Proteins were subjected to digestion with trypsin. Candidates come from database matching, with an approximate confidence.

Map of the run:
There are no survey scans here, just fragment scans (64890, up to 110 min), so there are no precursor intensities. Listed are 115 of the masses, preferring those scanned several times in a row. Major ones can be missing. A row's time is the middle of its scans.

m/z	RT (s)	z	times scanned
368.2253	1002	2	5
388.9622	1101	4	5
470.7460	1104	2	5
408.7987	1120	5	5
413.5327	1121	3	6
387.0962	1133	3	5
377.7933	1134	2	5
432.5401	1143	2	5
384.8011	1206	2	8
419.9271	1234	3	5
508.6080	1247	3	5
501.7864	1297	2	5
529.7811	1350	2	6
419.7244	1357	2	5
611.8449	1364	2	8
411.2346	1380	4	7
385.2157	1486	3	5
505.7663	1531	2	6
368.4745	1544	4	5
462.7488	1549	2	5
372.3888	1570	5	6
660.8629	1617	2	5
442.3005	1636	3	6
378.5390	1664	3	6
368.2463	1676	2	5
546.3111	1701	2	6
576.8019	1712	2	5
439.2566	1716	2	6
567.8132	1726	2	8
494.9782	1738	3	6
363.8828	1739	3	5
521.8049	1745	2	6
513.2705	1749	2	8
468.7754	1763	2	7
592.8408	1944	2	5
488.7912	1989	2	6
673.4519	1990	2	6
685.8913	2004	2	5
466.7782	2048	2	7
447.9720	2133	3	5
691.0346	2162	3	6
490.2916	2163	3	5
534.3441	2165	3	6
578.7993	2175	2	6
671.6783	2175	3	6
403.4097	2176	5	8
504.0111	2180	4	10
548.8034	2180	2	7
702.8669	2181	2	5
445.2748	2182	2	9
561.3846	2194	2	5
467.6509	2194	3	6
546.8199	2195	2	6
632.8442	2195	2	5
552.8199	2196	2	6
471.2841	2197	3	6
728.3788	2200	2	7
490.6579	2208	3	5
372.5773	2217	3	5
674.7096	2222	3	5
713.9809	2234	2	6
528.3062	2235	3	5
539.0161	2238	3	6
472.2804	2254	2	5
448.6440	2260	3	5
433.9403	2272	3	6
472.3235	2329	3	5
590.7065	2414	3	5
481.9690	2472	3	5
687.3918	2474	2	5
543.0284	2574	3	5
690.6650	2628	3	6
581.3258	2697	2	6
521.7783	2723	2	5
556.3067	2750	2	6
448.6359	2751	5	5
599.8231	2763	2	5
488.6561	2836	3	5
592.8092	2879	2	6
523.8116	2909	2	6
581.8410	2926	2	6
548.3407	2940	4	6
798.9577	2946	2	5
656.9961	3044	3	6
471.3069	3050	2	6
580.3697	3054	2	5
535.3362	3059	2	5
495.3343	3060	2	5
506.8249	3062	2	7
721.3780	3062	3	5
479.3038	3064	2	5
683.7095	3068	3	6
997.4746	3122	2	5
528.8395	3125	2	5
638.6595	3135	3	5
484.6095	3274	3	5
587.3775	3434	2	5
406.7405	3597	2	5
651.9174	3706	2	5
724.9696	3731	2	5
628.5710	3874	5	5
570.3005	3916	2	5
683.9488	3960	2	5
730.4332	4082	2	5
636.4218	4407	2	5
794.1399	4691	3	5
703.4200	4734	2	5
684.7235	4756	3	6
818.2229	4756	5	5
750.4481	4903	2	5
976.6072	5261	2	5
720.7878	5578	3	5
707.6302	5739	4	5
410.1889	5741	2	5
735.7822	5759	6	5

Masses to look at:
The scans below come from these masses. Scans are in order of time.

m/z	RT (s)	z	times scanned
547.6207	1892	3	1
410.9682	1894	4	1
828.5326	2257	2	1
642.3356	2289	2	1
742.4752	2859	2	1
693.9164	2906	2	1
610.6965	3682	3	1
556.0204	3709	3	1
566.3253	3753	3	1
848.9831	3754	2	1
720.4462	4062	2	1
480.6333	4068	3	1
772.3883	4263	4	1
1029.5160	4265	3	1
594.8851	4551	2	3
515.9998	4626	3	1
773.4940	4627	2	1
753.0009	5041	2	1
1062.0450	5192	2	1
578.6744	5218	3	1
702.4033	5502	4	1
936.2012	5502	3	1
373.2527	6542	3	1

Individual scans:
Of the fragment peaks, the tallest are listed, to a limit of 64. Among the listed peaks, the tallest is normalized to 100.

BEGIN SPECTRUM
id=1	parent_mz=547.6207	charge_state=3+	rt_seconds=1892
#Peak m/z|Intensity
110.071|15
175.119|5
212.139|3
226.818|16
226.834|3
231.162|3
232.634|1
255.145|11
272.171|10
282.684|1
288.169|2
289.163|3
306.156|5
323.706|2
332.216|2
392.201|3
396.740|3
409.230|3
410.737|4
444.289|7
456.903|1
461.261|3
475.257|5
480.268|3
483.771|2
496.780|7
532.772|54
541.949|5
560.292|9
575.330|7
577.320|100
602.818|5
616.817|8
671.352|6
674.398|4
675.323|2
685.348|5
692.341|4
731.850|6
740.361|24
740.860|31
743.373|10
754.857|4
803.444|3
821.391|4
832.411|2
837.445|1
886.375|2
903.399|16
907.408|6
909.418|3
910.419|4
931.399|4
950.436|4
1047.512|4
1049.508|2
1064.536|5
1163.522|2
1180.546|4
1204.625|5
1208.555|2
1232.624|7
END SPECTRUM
What each peak is: 175.12 is y1; 272.17 is y2; 409.23 is y3; 480.27 is y4; 577.32 is y5; 289.16 is y5^2; 692.34 is y6; 821.39 is y7; 950.44 is y8; 1049.51 is y9; 1180.55 is y10; 231.16 is b1^2; 410.74 is b4^2; 475.26 is b5^2; 1064.54 is b6; 532.77 is b6^2; 1232.62 is b8; 616.82 is b8^2; 685.35 is b9^2; 255.15 is y2-NH3; 392.20 is y3-NH3; 560.29 is y5-NH3; 675.32 is y6-NH3; 1163.52 is y10-NH3; 575.33 is b2-NH3; 288.17 is b2-NH3^2; 674.40 is b3-NH3; 803.44 is b4-NH3; 1047.51 is b6-NH3; 1204.63 is a8; 541.95 is parent-NH3^3; 306.16 is internal-PAH; 110.07 is H immonium
Interpretation: [TMTpro]-RMVEEDPAHPR
Estimated confidence: 99%
Other contenders: none

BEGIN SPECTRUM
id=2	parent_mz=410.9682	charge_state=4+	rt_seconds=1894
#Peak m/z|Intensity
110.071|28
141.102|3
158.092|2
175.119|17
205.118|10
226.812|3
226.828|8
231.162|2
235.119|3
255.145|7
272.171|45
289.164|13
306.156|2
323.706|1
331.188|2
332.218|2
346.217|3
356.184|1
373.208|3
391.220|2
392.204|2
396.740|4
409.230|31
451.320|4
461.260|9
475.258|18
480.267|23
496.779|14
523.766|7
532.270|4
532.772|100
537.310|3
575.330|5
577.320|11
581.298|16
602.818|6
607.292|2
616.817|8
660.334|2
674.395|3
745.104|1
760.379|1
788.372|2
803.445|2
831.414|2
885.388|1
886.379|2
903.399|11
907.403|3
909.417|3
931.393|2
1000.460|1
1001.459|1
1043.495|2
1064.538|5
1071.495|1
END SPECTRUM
The same neutral mass as scan 1, at another charge and at about the same time. Recurring here: that scan's b6^2, b8^2, y1, y2, y3, y4, y5 and y5^2.
What each peak is: 175.12 is y1; 272.17 is y2; 409.23 is y3; 205.12 is y3^2; 480.27 is y4; 577.32 is y5; 289.16 is y5^2; 231.16 is b1^2; 346.22 is b3^2; 475.26 is b5^2; 1064.54 is b6; 532.77 is b6^2; 581.30 is b7^2; 616.82 is b8^2; 158.09 is y1-NH3; 255.15 is y2-NH3; 391.22 is y3-H2O; 392.20 is y3-NH3; 575.33 is b2-NH3; 674.40 is b3-NH3; 803.45 is b4-NH3; 523.77 is b6-H2O^2; 235.12 is internal-HP; 306.16 is internal-PAH; 110.07 is H immonium
Interpretation: [TMTpro]-RMVEEDPAHPR
Estimated confidence: 99%
Other contenders: none

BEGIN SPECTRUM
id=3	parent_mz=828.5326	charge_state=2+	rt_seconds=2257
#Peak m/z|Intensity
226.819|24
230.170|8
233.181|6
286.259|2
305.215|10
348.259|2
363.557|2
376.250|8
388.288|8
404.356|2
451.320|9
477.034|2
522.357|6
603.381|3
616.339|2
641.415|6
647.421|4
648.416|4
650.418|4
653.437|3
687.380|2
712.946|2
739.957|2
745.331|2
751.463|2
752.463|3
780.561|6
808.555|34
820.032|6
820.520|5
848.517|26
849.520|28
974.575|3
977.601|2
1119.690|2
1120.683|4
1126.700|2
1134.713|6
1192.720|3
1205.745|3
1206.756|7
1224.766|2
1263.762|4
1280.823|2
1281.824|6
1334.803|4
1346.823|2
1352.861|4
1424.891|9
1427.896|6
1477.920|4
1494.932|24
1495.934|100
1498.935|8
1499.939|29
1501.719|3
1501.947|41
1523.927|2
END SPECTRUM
What each peak is: 451.32 is y1; 522.36 is y2; 650.42 is y3; 751.46 is y4; 848.52 is y5; 1280.82 is y6; 376.25 is b1; 808.56 is b2; 1134.71 is b5; 1205.75 is b6; 603.38 is b6^2; 348.26 is a1; 780.56 is a2; 305.22 is tag ion; 849.52 is y5 isotope
Interpretation: [TMTpro]-AK[TMTpro]PTQAK[TMTpro]
Estimated confidence: 99%
Other contenders: none

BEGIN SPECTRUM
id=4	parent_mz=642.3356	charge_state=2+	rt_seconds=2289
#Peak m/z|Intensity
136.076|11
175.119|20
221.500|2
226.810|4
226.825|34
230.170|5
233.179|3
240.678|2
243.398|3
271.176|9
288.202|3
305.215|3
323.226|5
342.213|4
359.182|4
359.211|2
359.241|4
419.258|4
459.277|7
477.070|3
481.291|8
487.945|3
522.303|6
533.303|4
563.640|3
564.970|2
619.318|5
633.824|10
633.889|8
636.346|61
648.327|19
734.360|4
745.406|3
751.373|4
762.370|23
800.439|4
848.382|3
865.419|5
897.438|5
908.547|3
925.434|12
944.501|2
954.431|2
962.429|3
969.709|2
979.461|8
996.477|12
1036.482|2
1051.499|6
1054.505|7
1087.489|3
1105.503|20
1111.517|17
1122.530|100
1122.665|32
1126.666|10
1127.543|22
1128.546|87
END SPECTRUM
What each peak is: 175.12 is y1; 288.20 is y2; 359.24 is y3; 522.30 is y4; 636.35 is y5; 751.37 is y6; 865.42 is y7; 419.26 is b1; 533.30 is b2; 648.33 is b3; 762.37 is b4; 925.43 is b5; 996.48 is b6; 271.18 is y2-NH3; 342.21 is y3-NH3; 619.32 is y5-NH3; 848.38 is y7-NH3; 897.44 is a5; 633.82 is parent-NH3^2; 136.08 is Y immonium; 305.22 is tag ion
Interpretation: [TMTpro]-NNDNYALR
Estimated confidence: 99%
Other contenders: none

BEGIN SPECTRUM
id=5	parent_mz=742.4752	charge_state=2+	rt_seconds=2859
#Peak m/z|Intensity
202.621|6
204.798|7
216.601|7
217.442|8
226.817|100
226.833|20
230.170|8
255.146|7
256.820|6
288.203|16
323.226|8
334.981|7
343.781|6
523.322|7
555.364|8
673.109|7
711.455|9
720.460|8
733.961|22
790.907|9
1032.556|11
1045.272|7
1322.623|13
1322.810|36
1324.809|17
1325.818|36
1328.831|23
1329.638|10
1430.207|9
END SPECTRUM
What each peak is: -
Interpretation: no confident match

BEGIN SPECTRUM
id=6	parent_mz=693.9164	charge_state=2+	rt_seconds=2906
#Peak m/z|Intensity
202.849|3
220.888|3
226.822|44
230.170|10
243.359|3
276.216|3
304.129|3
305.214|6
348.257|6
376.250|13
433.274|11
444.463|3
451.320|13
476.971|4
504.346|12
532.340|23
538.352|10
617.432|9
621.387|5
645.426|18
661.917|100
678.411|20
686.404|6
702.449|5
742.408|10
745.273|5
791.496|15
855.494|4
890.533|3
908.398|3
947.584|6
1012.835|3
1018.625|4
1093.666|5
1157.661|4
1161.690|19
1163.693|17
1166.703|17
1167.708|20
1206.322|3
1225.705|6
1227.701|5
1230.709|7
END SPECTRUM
What each peak is: 451.32 is y1; 538.35 is y2; 742.41 is y4; 855.49 is y5; 376.25 is b1; 433.27 is b2; 532.34 is b3; 645.43 is b4; 702.45 is b5; 621.39 is y3-CH4SO; 678.41 is y4-CH4SO; 791.50 is y5-CH4SO; 947.58 is y7-CH4SO; 348.26 is a1; 504.35 is a3; 617.43 is a4; 661.92 is parent-CH4SO^2; 305.21 is tag ion
Interpretation: [TMTpro]-AGVIGM[Oxidation]SK[TMTpro]
Estimated confidence: 99%
Other contenders: none

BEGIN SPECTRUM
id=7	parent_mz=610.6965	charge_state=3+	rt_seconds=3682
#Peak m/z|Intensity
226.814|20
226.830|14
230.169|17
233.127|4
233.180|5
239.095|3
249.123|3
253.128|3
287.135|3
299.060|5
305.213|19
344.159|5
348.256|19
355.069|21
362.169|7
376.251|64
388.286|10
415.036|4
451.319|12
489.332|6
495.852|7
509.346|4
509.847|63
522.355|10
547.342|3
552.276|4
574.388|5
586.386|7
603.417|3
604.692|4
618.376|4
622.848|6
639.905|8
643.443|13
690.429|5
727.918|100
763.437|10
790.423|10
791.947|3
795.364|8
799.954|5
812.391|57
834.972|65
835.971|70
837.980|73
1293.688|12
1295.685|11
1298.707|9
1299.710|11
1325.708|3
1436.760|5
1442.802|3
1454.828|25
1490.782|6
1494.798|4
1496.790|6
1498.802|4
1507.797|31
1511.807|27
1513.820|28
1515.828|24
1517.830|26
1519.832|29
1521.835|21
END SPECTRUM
What each peak is: 552.28 is y4; 812.39 is y6; 622.85 is y7^2; 1454.83 is y9; 727.92 is y9^2; 376.25 is b1; 586.39 is b3; 509.85 is b4^2; 639.91 is b6^2; 690.43 is b7^2; 287.14 is y2-NH3; 795.36 is y6-NH3; 348.26 is a1; 604.69 is parent-H2O^3; 344.16 is internal-PYT-H2O; 362.17 is internal-PYT; 643.44 is internal-PLK[TMTpro]; 305.21 is tag ion
Interpretation: [TMTpro]-APLK[TMTpro]PYTFER
Estimated confidence: 99%
Other contenders: none

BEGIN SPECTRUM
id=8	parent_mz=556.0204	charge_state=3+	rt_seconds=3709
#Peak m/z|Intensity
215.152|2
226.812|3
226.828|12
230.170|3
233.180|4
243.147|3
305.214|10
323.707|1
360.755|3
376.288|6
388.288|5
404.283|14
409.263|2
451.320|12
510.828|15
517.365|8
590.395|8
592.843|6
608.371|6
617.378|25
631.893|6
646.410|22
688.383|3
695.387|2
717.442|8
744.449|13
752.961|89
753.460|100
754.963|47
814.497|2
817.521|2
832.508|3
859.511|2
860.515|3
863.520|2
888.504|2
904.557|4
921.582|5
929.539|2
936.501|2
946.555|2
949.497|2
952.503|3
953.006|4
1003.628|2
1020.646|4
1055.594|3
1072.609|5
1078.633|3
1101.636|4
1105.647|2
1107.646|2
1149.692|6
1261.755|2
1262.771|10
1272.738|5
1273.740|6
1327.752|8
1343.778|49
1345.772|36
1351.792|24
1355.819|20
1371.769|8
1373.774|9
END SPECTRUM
What each peak is: 451.32 is y1; 360.76 is y3^2; 921.58 is y5; 1020.65 is y6; 510.83 is y6^2; 1149.69 is y7; 1262.77 is y8; 631.89 is y8^2; 404.28 is b1; 517.37 is b2; 646.41 is b3; 832.51 is b5; 946.56 is b6; 608.37 is b8^2; 590.40 is y2-NH3; 817.52 is y4-NH3; 409.26 is y4-NH3^2; 904.56 is y5-NH3; 1003.63 is y6-NH3; 814.50 is b5-H2O; 376.29 is a1; 305.21 is tag ion
Interpretation: [TMTpro]-VLEVSNLRK[TMTpro]
Estimated confidence: 99%
Other contenders: none

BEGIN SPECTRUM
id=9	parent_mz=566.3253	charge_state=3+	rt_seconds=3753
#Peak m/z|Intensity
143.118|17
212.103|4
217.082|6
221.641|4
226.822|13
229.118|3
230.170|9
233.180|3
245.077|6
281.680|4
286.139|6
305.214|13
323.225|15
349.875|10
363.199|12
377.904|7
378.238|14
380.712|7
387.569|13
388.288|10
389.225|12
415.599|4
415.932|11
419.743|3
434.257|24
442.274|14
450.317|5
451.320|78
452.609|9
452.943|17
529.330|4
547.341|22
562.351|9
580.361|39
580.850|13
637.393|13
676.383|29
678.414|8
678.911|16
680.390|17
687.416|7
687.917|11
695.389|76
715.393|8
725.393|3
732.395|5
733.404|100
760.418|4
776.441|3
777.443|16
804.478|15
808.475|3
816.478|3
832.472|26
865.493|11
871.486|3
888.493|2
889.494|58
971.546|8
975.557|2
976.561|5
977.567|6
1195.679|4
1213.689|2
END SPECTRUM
What each peak is: 451.32 is y1; 580.36 is y2; 695.39 is y3; 808.48 is y4; 865.49 is y5; 434.26 is b1; 547.34 is b2; 676.38 is b3; 733.40 is b4; 832.47 is b5; 889.49 is b6; 562.35 is y2-H2O; 281.68 is y2-H2O^2; 529.33 is b2-H2O; 715.39 is b4-H2O; 871.49 is b6-H2O; 804.48 is a5; 217.08 is internal-DE-CO; 229.12 is internal-ID; 245.08 is internal-DE; 286.14 is internal-EGV; 305.21 is tag ion
Interpretation: [TMTpro]-ELEGVGIDEK[TMTpro]
Estimated confidence: 99%
Other contenders: none

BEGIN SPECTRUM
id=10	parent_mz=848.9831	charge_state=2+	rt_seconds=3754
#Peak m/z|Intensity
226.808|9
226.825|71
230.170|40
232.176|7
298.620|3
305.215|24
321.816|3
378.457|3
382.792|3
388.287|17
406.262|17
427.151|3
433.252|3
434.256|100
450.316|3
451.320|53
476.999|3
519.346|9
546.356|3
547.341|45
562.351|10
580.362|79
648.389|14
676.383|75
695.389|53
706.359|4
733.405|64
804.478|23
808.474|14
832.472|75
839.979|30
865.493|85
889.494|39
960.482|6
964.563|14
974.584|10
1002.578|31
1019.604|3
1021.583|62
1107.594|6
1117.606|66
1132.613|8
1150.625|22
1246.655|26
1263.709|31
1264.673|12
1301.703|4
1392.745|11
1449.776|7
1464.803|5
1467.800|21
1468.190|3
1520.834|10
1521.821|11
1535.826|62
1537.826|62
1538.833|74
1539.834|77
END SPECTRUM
Same neutral mass as scan 9, at another charge and at about the same time. The peaks in common include scan 9's b4, b5, b6, y1, y2, y3, y4 and y5.
What each peak is: 451.32 is y1; 580.36 is y2; 695.39 is y3; 808.47 is y4; 865.49 is y5; 433.25 is y5^2; 964.56 is y6; 1021.58 is y7; 1150.63 is y8; 1263.71 is y9; 434.26 is b1; 547.34 is b2; 676.38 is b3; 733.41 is b4; 832.47 is b5; 889.49 is b6; 1002.58 is b7; 1117.61 is b8; 1246.66 is b9; 562.35 is y2-H2O; 1132.61 is y8-H2O; 406.26 is a1; 519.35 is a2; 648.39 is a3; 804.48 is a5; 974.58 is a7; 839.98 is parent-H2O^2; 305.22 is tag ion
Interpretation: [TMTpro]-ELEGVGIDEK[TMTpro]
Estimated confidence: 99%
Other contenders: none

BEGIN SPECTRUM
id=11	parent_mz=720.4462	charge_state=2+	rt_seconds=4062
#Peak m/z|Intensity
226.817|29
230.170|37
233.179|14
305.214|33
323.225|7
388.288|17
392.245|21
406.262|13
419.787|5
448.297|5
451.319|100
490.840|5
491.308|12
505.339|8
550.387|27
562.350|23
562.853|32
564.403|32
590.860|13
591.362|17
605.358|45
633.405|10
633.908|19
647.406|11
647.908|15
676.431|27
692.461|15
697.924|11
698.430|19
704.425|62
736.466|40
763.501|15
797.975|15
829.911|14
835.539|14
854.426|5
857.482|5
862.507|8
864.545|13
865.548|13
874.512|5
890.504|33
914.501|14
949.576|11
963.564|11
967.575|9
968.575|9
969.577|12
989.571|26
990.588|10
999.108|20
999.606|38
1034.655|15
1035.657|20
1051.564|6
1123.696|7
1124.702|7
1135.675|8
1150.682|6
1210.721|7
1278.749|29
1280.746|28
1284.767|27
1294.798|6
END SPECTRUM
What each peak is: 451.32 is y1; 550.39 is y2; 736.47 is y3; 835.54 is y4; 949.58 is y5; 392.25 is b1; 605.36 is b3; 704.43 is b4; 890.50 is b5; 989.57 is b6; 676.43 is a4; 862.51 is a5; 305.21 is tag ion
Interpretation: [TMTpro]-SVNVWVK[TMTpro]
Estimated confidence: 99%
Other contenders: none
Apparently also in the isolation window: [TMTpro]-TK[TMTpro]GIDGLTAQLK[TMTpro] (3+), giving 564.40 is y2; 692.46 is y3; 763.50 is y4; 864.55 is y5; 1034.66 is y7; 1123.70 is b5

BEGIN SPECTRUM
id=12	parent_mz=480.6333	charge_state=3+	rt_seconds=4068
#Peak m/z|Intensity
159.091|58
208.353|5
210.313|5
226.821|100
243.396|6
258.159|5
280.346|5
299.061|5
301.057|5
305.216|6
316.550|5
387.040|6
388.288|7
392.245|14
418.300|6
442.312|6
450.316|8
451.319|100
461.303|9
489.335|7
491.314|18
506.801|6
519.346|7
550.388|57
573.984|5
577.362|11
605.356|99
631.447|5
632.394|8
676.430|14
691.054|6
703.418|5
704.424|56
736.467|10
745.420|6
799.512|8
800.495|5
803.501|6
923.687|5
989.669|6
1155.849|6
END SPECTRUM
The same neutral mass as scan 11, in a different charge state and at about the same time. The peaks in common include scan 11's b1, b3, b4, y1, y2 and y3.
What each peak is: 451.32 is y1; 550.39 is y2; 736.47 is y3; 392.25 is b1; 491.31 is b2; 605.36 is b3; 704.42 is b4; 577.36 is a3; 676.43 is a4; 159.09 is W immonium; 305.22 is tag ion
Interpretation: [TMTpro]-SVNVWVK[TMTpro]
Estimated confidence: 99%
Other contenders: none

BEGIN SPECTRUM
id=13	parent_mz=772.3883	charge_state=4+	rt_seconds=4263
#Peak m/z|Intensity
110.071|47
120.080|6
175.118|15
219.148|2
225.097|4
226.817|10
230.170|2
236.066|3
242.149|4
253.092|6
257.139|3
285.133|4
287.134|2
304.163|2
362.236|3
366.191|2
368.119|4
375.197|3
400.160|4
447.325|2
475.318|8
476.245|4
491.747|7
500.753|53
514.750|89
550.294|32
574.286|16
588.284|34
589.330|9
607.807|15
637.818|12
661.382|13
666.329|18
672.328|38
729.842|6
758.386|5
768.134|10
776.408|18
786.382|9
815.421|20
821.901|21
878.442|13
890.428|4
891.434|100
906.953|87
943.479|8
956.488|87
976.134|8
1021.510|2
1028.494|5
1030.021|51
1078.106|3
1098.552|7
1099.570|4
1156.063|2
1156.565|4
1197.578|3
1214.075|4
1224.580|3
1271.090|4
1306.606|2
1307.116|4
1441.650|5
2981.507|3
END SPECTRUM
What each peak is: 175.12 is y1; 304.16 is y2; 375.20 is y3; 476.25 is y4; 589.33 is y5; 815.42 is y7; 943.48 is y8; 1099.57 is y9; 550.29 is y9^2; 607.81 is y10^2; 672.33 is y11^2; 729.84 is y12^2; 786.38 is y13^2; 821.90 is y14^2; 878.44 is y15^2; 906.95 is y16^2; 956.49 is y17^2; 1030.02 is y18^2; 1098.55 is y19^2; 1156.06 is y20^2; 1271.09 is y22^2; 1306.61 is y23^2; 362.24 is b1; 475.32 is b2; 661.38 is b4; 776.41 is b5; 891.43 is b6; 1028.49 is b7; 514.75 is b7^2; 588.28 is b8^2; 637.82 is b9^2; 666.33 is b10^2; 758.39 is b12^2; 287.13 is y2-NH3; 1197.58 is y10-NH3; 1441.65 is y12-NH3; 1021.51 is y18-NH3^2; 447.33 is a2; 768.13 is parent-NH3^4; 225.10 is internal-DH-CO; 242.15 is internal-GLA; 253.09 is internal-DH; 257.14 is internal-HF-CO; 285.13 is internal-HF; 368.12 is internal-DDH; 400.16 is internal-DHF; 110.07 is H immonium; 120.08 is F immonium; 1156.57 is y20^2 isotope; 1307.12 is y23^2 isotope
Interpretation: [TMTpro]-GLADDDHFVGLAIDEDRQPELTAER
Estimated confidence: 99%
Other contenders: none

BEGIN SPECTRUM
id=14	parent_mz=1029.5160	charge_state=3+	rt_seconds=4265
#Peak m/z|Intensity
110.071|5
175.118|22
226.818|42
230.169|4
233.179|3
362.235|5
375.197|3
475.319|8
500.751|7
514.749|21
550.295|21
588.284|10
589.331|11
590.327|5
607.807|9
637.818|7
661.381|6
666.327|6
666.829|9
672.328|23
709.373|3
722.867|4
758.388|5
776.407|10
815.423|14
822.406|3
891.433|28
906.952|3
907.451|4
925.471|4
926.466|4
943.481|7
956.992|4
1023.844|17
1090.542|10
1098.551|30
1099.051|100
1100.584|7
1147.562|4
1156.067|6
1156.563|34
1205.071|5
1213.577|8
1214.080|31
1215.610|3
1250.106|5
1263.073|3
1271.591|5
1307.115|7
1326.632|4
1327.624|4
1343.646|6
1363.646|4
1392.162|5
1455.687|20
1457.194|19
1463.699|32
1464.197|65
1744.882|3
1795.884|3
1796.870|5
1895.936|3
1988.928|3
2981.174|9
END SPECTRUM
Same neutral mass as scan 13, in a different charge state and at about the same time. Recurring here: scan 13's y7, y8, y9^2, y10^2, y11^2, y16^2, y19^2 and y20^2.
What each peak is: 175.12 is y1; 375.20 is y3; 589.33 is y5; 815.42 is y7; 943.48 is y8; 550.30 is y9^2; 607.81 is y10^2; 1343.65 is y11; 672.33 is y11^2; 906.95 is y16^2; 1098.55 is y19^2; 1156.07 is y20^2; 1213.58 is y21^2; 362.24 is b1; 475.32 is b2; 661.38 is b4; 776.41 is b5; 891.43 is b6; 514.75 is b7^2; 588.28 is b8^2; 637.82 is b9^2; 666.33 is b10^2; 722.87 is b11^2; 758.39 is b12^2; 925.47 is y8-H2O; 1326.63 is y11-NH3; 1795.88 is y16-NH3; 1205.07 is y21-NH3^2; 1023.84 is parent-NH3^3; 110.07 is H immonium; 666.83 is b10^2 isotope; 907.45 is y16^2 isotope; 926.47 is y8-H2O isotope
Interpretation: [TMTpro]-GLADDDHFVGLAIDEDRQPELTAER
Estimated confidence: 99%
Other contenders: none

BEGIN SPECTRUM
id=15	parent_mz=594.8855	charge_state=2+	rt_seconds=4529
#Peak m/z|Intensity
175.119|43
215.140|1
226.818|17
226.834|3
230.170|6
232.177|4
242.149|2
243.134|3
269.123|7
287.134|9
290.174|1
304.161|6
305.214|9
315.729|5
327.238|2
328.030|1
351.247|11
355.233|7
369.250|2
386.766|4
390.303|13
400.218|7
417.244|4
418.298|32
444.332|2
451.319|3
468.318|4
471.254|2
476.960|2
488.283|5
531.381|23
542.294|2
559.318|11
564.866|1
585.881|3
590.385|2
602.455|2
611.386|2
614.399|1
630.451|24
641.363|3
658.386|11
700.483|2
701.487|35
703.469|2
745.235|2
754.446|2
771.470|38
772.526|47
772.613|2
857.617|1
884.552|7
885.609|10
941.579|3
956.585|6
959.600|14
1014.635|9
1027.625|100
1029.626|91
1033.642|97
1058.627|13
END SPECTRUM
What each peak is: 175.12 is y1; 304.16 is y2; 417.24 is y3; 488.28 is y4; 559.32 is y5; 658.39 is y6; 771.47 is y7; 418.30 is b1; 531.38 is b2; 630.45 is b3; 701.49 is b4; 772.53 is b5; 885.61 is b6; 287.13 is y2-NH3; 400.22 is y3-NH3; 471.25 is y4-NH3; 542.29 is y5-NH3; 641.36 is y6-NH3; 754.45 is y7-NH3; 390.30 is a1; 602.46 is a3; 857.62 is a6; 585.88 is parent-H2O^2; 215.14 is internal-IE-CO; 242.15 is internal-VAA; 243.13 is internal-IE; 355.23 is internal-LVAA; 305.21 is tag ion
Interpretation: [TMTpro]-ILVAAIER
Estimated confidence: 99%
Other contenders: none

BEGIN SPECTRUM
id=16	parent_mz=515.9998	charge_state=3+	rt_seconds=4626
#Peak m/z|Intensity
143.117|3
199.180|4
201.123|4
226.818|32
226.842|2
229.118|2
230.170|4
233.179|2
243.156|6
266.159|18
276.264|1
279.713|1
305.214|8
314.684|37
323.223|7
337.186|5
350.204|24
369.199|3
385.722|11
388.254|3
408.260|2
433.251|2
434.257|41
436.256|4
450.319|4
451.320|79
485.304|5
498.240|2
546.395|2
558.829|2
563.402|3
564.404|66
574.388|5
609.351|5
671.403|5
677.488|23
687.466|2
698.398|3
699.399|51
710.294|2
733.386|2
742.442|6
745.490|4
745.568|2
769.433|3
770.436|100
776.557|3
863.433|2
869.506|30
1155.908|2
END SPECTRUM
What each peak is: 451.32 is y1; 564.40 is y2; 677.49 is y3; 776.56 is y4; 434.26 is b1; 699.40 is b4; 770.44 is b5; 869.51 is b6; 546.40 is y2-H2O; 671.40 is a4; 742.44 is a5; 337.19 is internal-PPAA; 436.26 is internal-PPAAV; 305.21 is tag ion
Interpretation: [TMTpro]-T[Formyl]PPAAVLLK[TMTpro]
Estimated confidence: 90%
Other contenders: none

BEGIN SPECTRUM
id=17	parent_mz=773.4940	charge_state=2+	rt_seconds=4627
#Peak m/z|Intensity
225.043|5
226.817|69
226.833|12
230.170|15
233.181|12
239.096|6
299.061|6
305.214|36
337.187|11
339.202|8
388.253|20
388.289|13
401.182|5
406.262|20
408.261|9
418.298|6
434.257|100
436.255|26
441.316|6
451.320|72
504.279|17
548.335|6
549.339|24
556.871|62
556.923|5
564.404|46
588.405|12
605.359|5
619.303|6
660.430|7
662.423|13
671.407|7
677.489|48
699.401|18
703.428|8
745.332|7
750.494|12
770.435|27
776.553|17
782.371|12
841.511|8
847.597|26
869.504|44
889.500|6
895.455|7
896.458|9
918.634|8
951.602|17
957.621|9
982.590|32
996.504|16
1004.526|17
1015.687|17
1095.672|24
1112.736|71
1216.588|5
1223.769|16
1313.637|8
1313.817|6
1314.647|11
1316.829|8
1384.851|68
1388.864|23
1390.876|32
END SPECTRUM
The same neutral mass as scan 16, at another charge and at about the same time. Shared peaks include that scan's b1, b4, b5, b6, y1, y2, y3 and y4.
What each peak is: 451.32 is y1; 564.40 is y2; 677.49 is y3; 776.55 is y4; 847.60 is y5; 918.63 is y6; 1015.69 is y7; 1112.74 is y8; 556.87 is y8^2; 434.26 is b1; 699.40 is b4; 770.44 is b5; 869.50 is b6; 982.59 is b7; 1095.67 is b8; 406.26 is a1; 671.41 is a4; 841.51 is a6; 337.19 is internal-PPAA; 339.20 is internal-PAAV; 436.26 is internal-PPAAV; 549.34 is internal-PPAAVL; 305.21 is tag ion
Interpretation: [TMTpro]-T[Formyl]PPAAVLLK[TMTpro]
Estimated confidence: 90%
Other contenders: none

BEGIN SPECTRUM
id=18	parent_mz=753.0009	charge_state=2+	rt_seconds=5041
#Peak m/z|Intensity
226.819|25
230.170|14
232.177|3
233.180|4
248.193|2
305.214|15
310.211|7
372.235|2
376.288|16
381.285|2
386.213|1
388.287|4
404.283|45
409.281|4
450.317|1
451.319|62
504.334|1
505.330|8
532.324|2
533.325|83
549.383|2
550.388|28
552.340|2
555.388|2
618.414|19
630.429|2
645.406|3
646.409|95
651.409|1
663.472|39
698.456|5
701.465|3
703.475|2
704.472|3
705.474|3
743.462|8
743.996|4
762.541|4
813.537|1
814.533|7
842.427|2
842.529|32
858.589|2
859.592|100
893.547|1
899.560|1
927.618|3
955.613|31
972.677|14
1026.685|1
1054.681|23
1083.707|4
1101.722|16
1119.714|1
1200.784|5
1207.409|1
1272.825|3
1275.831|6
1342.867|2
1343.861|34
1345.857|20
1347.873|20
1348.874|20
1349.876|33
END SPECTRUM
What each peak is: 451.32 is y1; 550.39 is y2; 663.47 is y3; 762.54 is y4; 859.59 is y5; 972.68 is y6; 1101.72 is y7; 404.28 is b1; 533.33 is b2; 646.41 is b3; 743.46 is b4; 842.53 is b5; 955.61 is b6; 1054.68 is b7; 1083.71 is y7-H2O; 376.29 is a1; 505.33 is a2; 618.41 is a3; 814.53 is a5; 927.62 is a6; 1026.69 is a7; 744.00 is parent-H2O^2; 310.21 is internal-LPV; 409.28 is internal-PVLV; 305.21 is tag ion
Interpretation: [TMTpro]-VELPVLVK[TMTpro]
Estimated confidence: 99%
Other contenders: none

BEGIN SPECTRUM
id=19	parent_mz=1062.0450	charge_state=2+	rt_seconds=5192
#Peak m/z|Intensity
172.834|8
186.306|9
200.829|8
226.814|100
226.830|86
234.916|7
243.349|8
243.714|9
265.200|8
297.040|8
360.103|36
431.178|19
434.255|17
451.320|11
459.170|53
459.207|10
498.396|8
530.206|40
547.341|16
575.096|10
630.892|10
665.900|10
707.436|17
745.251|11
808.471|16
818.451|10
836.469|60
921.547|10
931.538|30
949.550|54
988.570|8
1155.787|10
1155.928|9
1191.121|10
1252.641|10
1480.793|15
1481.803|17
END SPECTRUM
What each peak is: 451.32 is y1; 707.44 is y4; 1480.79 is y11; 360.10 is b3; 459.17 is b4; 530.21 is b5; 1252.64 is y9-H2O; 431.18 is a4; 1481.80 is y11 isotope
Interpretation: [Acetyl]-SDDVALPLEFTDAAANK[TMTpro]
Estimated confidence: 90%
Other contenders: none

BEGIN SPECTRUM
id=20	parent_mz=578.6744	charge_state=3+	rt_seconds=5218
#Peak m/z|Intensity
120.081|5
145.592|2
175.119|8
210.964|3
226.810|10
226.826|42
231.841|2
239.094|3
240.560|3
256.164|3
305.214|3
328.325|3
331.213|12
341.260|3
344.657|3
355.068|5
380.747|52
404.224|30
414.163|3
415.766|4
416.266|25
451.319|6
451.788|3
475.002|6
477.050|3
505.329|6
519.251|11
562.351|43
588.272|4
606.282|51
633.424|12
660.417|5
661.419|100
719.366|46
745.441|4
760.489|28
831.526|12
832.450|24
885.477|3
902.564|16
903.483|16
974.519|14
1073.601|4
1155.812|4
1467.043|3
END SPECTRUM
What each peak is: 175.12 is y1; 404.22 is y3; 519.25 is y4; 606.28 is y5; 719.37 is y6; 832.45 is y7; 903.48 is y8; 974.52 is y9; 1073.60 is y10; 505.33 is b2; 562.35 is b3; 661.42 is b4; 760.49 is b5; 831.53 is b6; 902.56 is b7; 588.27 is y5-H2O; 885.48 is y8-H2O; 633.42 is a4; 256.16 is internal-VGV; 305.21 is tag ion
Interpretation: [TMTpro]-TVGVVAALLSDTQR
Estimated confidence: 99%
Other contenders: none

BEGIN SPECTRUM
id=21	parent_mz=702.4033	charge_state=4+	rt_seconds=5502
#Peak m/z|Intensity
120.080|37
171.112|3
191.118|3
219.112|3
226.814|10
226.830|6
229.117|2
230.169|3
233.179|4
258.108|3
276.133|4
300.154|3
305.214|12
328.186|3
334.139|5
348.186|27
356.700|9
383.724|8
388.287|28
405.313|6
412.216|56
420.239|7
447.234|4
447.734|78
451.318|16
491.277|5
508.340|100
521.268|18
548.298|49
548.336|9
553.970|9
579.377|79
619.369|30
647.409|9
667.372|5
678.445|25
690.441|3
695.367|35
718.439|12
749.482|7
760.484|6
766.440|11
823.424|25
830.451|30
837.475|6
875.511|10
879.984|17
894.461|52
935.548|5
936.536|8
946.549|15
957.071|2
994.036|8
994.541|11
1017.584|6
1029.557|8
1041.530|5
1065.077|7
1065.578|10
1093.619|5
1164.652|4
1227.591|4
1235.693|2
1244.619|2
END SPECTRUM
What each peak is: 451.32 is y1; 508.34 is y2; 579.38 is y3; 678.45 is y4; 749.48 is y5; 935.55 is y7; 957.07 is y13^2; 420.24 is b1; 491.28 is b2; 548.30 is b3; 695.37 is b4; 823.42 is b5; 894.46 is b6; 1041.53 is b7; 1227.59 is b9; 830.45 is b10^2; 879.98 is b11^2; 994.04 is b13^2; 1029.56 is b14^2; 1065.08 is b15^2; 667.37 is a4; 171.11 is internal-AV; 191.12 is internal-AF-CO; 219.11 is internal-AF; 229.12 is internal-LD; 258.11 is internal-DAA; 276.13 is internal-FQ; 300.15 is internal-LDA; 328.19 is internal-VLD; 334.14 is internal-FAD; 548.34 is internal-DK[TMTpro]; 619.37 is internal-ADK[TMTpro]; 718.44 is internal-ADK[TMTpro]V; 760.48 is internal-DK[TMTpro]VL; 766.44 is internal-FADK[TMTpro]; 120.08 is F immonium; 305.21 is tag ion; 994.54 is b13^2 isotope; 1065.58 is b15^2 isotope
Interpretation: [TMTpro]-DAGFQAFADK[TMTpro]VLDAAVAGK[TMTpro]
Estimated confidence: 99%
Other contenders: none

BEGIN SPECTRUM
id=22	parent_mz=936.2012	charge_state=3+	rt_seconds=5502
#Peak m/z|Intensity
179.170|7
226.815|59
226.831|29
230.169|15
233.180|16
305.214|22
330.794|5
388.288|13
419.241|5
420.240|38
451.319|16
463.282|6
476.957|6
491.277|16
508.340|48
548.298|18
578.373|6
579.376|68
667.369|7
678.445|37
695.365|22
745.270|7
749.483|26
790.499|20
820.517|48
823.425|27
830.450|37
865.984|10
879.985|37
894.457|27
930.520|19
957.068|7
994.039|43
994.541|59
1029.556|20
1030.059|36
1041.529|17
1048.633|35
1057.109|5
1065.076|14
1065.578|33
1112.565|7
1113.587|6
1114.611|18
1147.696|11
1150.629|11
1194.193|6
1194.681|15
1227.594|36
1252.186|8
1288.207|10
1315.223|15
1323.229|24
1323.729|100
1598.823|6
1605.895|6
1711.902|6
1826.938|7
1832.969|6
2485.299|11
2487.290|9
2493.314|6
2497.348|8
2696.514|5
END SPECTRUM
Same neutral mass as scan 21, in a different charge state and at about the same time. The peaks in common include that scan's b14^2, b15^2, y1, y2, y3, y4, y5 and y13^2.
What each peak is: 451.32 is y1; 508.34 is y2; 579.38 is y3; 678.45 is y4; 749.48 is y5; 820.52 is y6; 1048.63 is y8; 1147.70 is y9; 790.50 is y10^2; 957.07 is y13^2; 420.24 is b1; 491.28 is b2; 548.30 is b3; 695.37 is b4; 823.43 is b5; 894.46 is b6; 1041.53 is b7; 1112.57 is b8; 1227.59 is b9; 830.45 is b10^2; 879.99 is b11^2; 994.04 is b13^2; 1029.56 is b14^2; 1065.08 is b15^2; 1114.61 is b16^2; 463.28 is a2; 667.37 is a4; 930.52 is parent-NH3^3; 305.21 is tag ion; 994.54 is b13^2 isotope; 1030.06 is b14^2 isotope; 1065.58 is b15^2 isotope
Interpretation: [TMTpro]-DAGFQAFADK[TMTpro]VLDAAVAGK[TMTpro]
Estimated confidence: 99%
Other contenders: none

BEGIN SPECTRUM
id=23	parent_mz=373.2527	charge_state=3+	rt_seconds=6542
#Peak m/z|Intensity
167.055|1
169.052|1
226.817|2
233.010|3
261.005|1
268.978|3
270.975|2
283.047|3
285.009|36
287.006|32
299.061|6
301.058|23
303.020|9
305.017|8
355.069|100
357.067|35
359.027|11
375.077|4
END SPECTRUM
What each peak is: -
Interpretation: no reliable match

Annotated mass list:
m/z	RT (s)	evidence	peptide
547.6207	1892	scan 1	[TMTpro]-RMVEEDPAHPR
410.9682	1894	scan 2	[TMTpro]-RMVEEDPAHPR
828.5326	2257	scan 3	[TMTpro]-AK[TMTpro]PTQAK[TMTpro]
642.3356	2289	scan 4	[TMTpro]-NNDNYALR
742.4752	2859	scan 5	unlabelled
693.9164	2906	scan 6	[TMTpro]-AGVIGM[Oxidation]SK[TMTpro]
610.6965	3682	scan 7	[TMTpro]-APLK[TMTpro]PYTFER
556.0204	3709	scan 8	[TMTpro]-VLEVSNLRK[TMTpro]
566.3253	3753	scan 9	[TMTpro]-ELEGVGIDEK[TMTpro]
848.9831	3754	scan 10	[TMTpro]-ELEGVGIDEK[TMTpro]
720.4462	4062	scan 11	[TMTpro]-SVNVWVK[TMTpro]
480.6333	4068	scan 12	[TMTpro]-SVNVWVK[TMTpro]
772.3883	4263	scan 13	[TMTpro]-GLADDDHFVGLAIDEDRQPELTAER
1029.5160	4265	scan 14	[TMTpro]-GLADDDHFVGLAIDEDRQPELTAER
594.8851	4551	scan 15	[TMTpro]-ILVAAIER
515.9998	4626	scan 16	[TMTpro]-T[Formyl]PPAAVLLK[TMTpro]
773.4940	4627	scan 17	[TMTpro]-T[Formyl]PPAAVLLK[TMTpro]
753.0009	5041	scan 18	[TMTpro]-VELPVLVK[TMTpro]
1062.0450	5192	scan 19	[Acetyl]-SDDVALPLEFTDAAANK[TMTpro]
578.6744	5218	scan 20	[TMTpro]-TVGVVAALLSDTQR
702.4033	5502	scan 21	[TMTpro]-DAGFQAFADK[TMTpro]VLDAAVAGK[TMTpro]
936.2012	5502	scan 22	[TMTpro]-DAGFQAFADK[TMTpro]VLDAAVAGK[TMTpro]
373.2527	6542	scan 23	unlabelled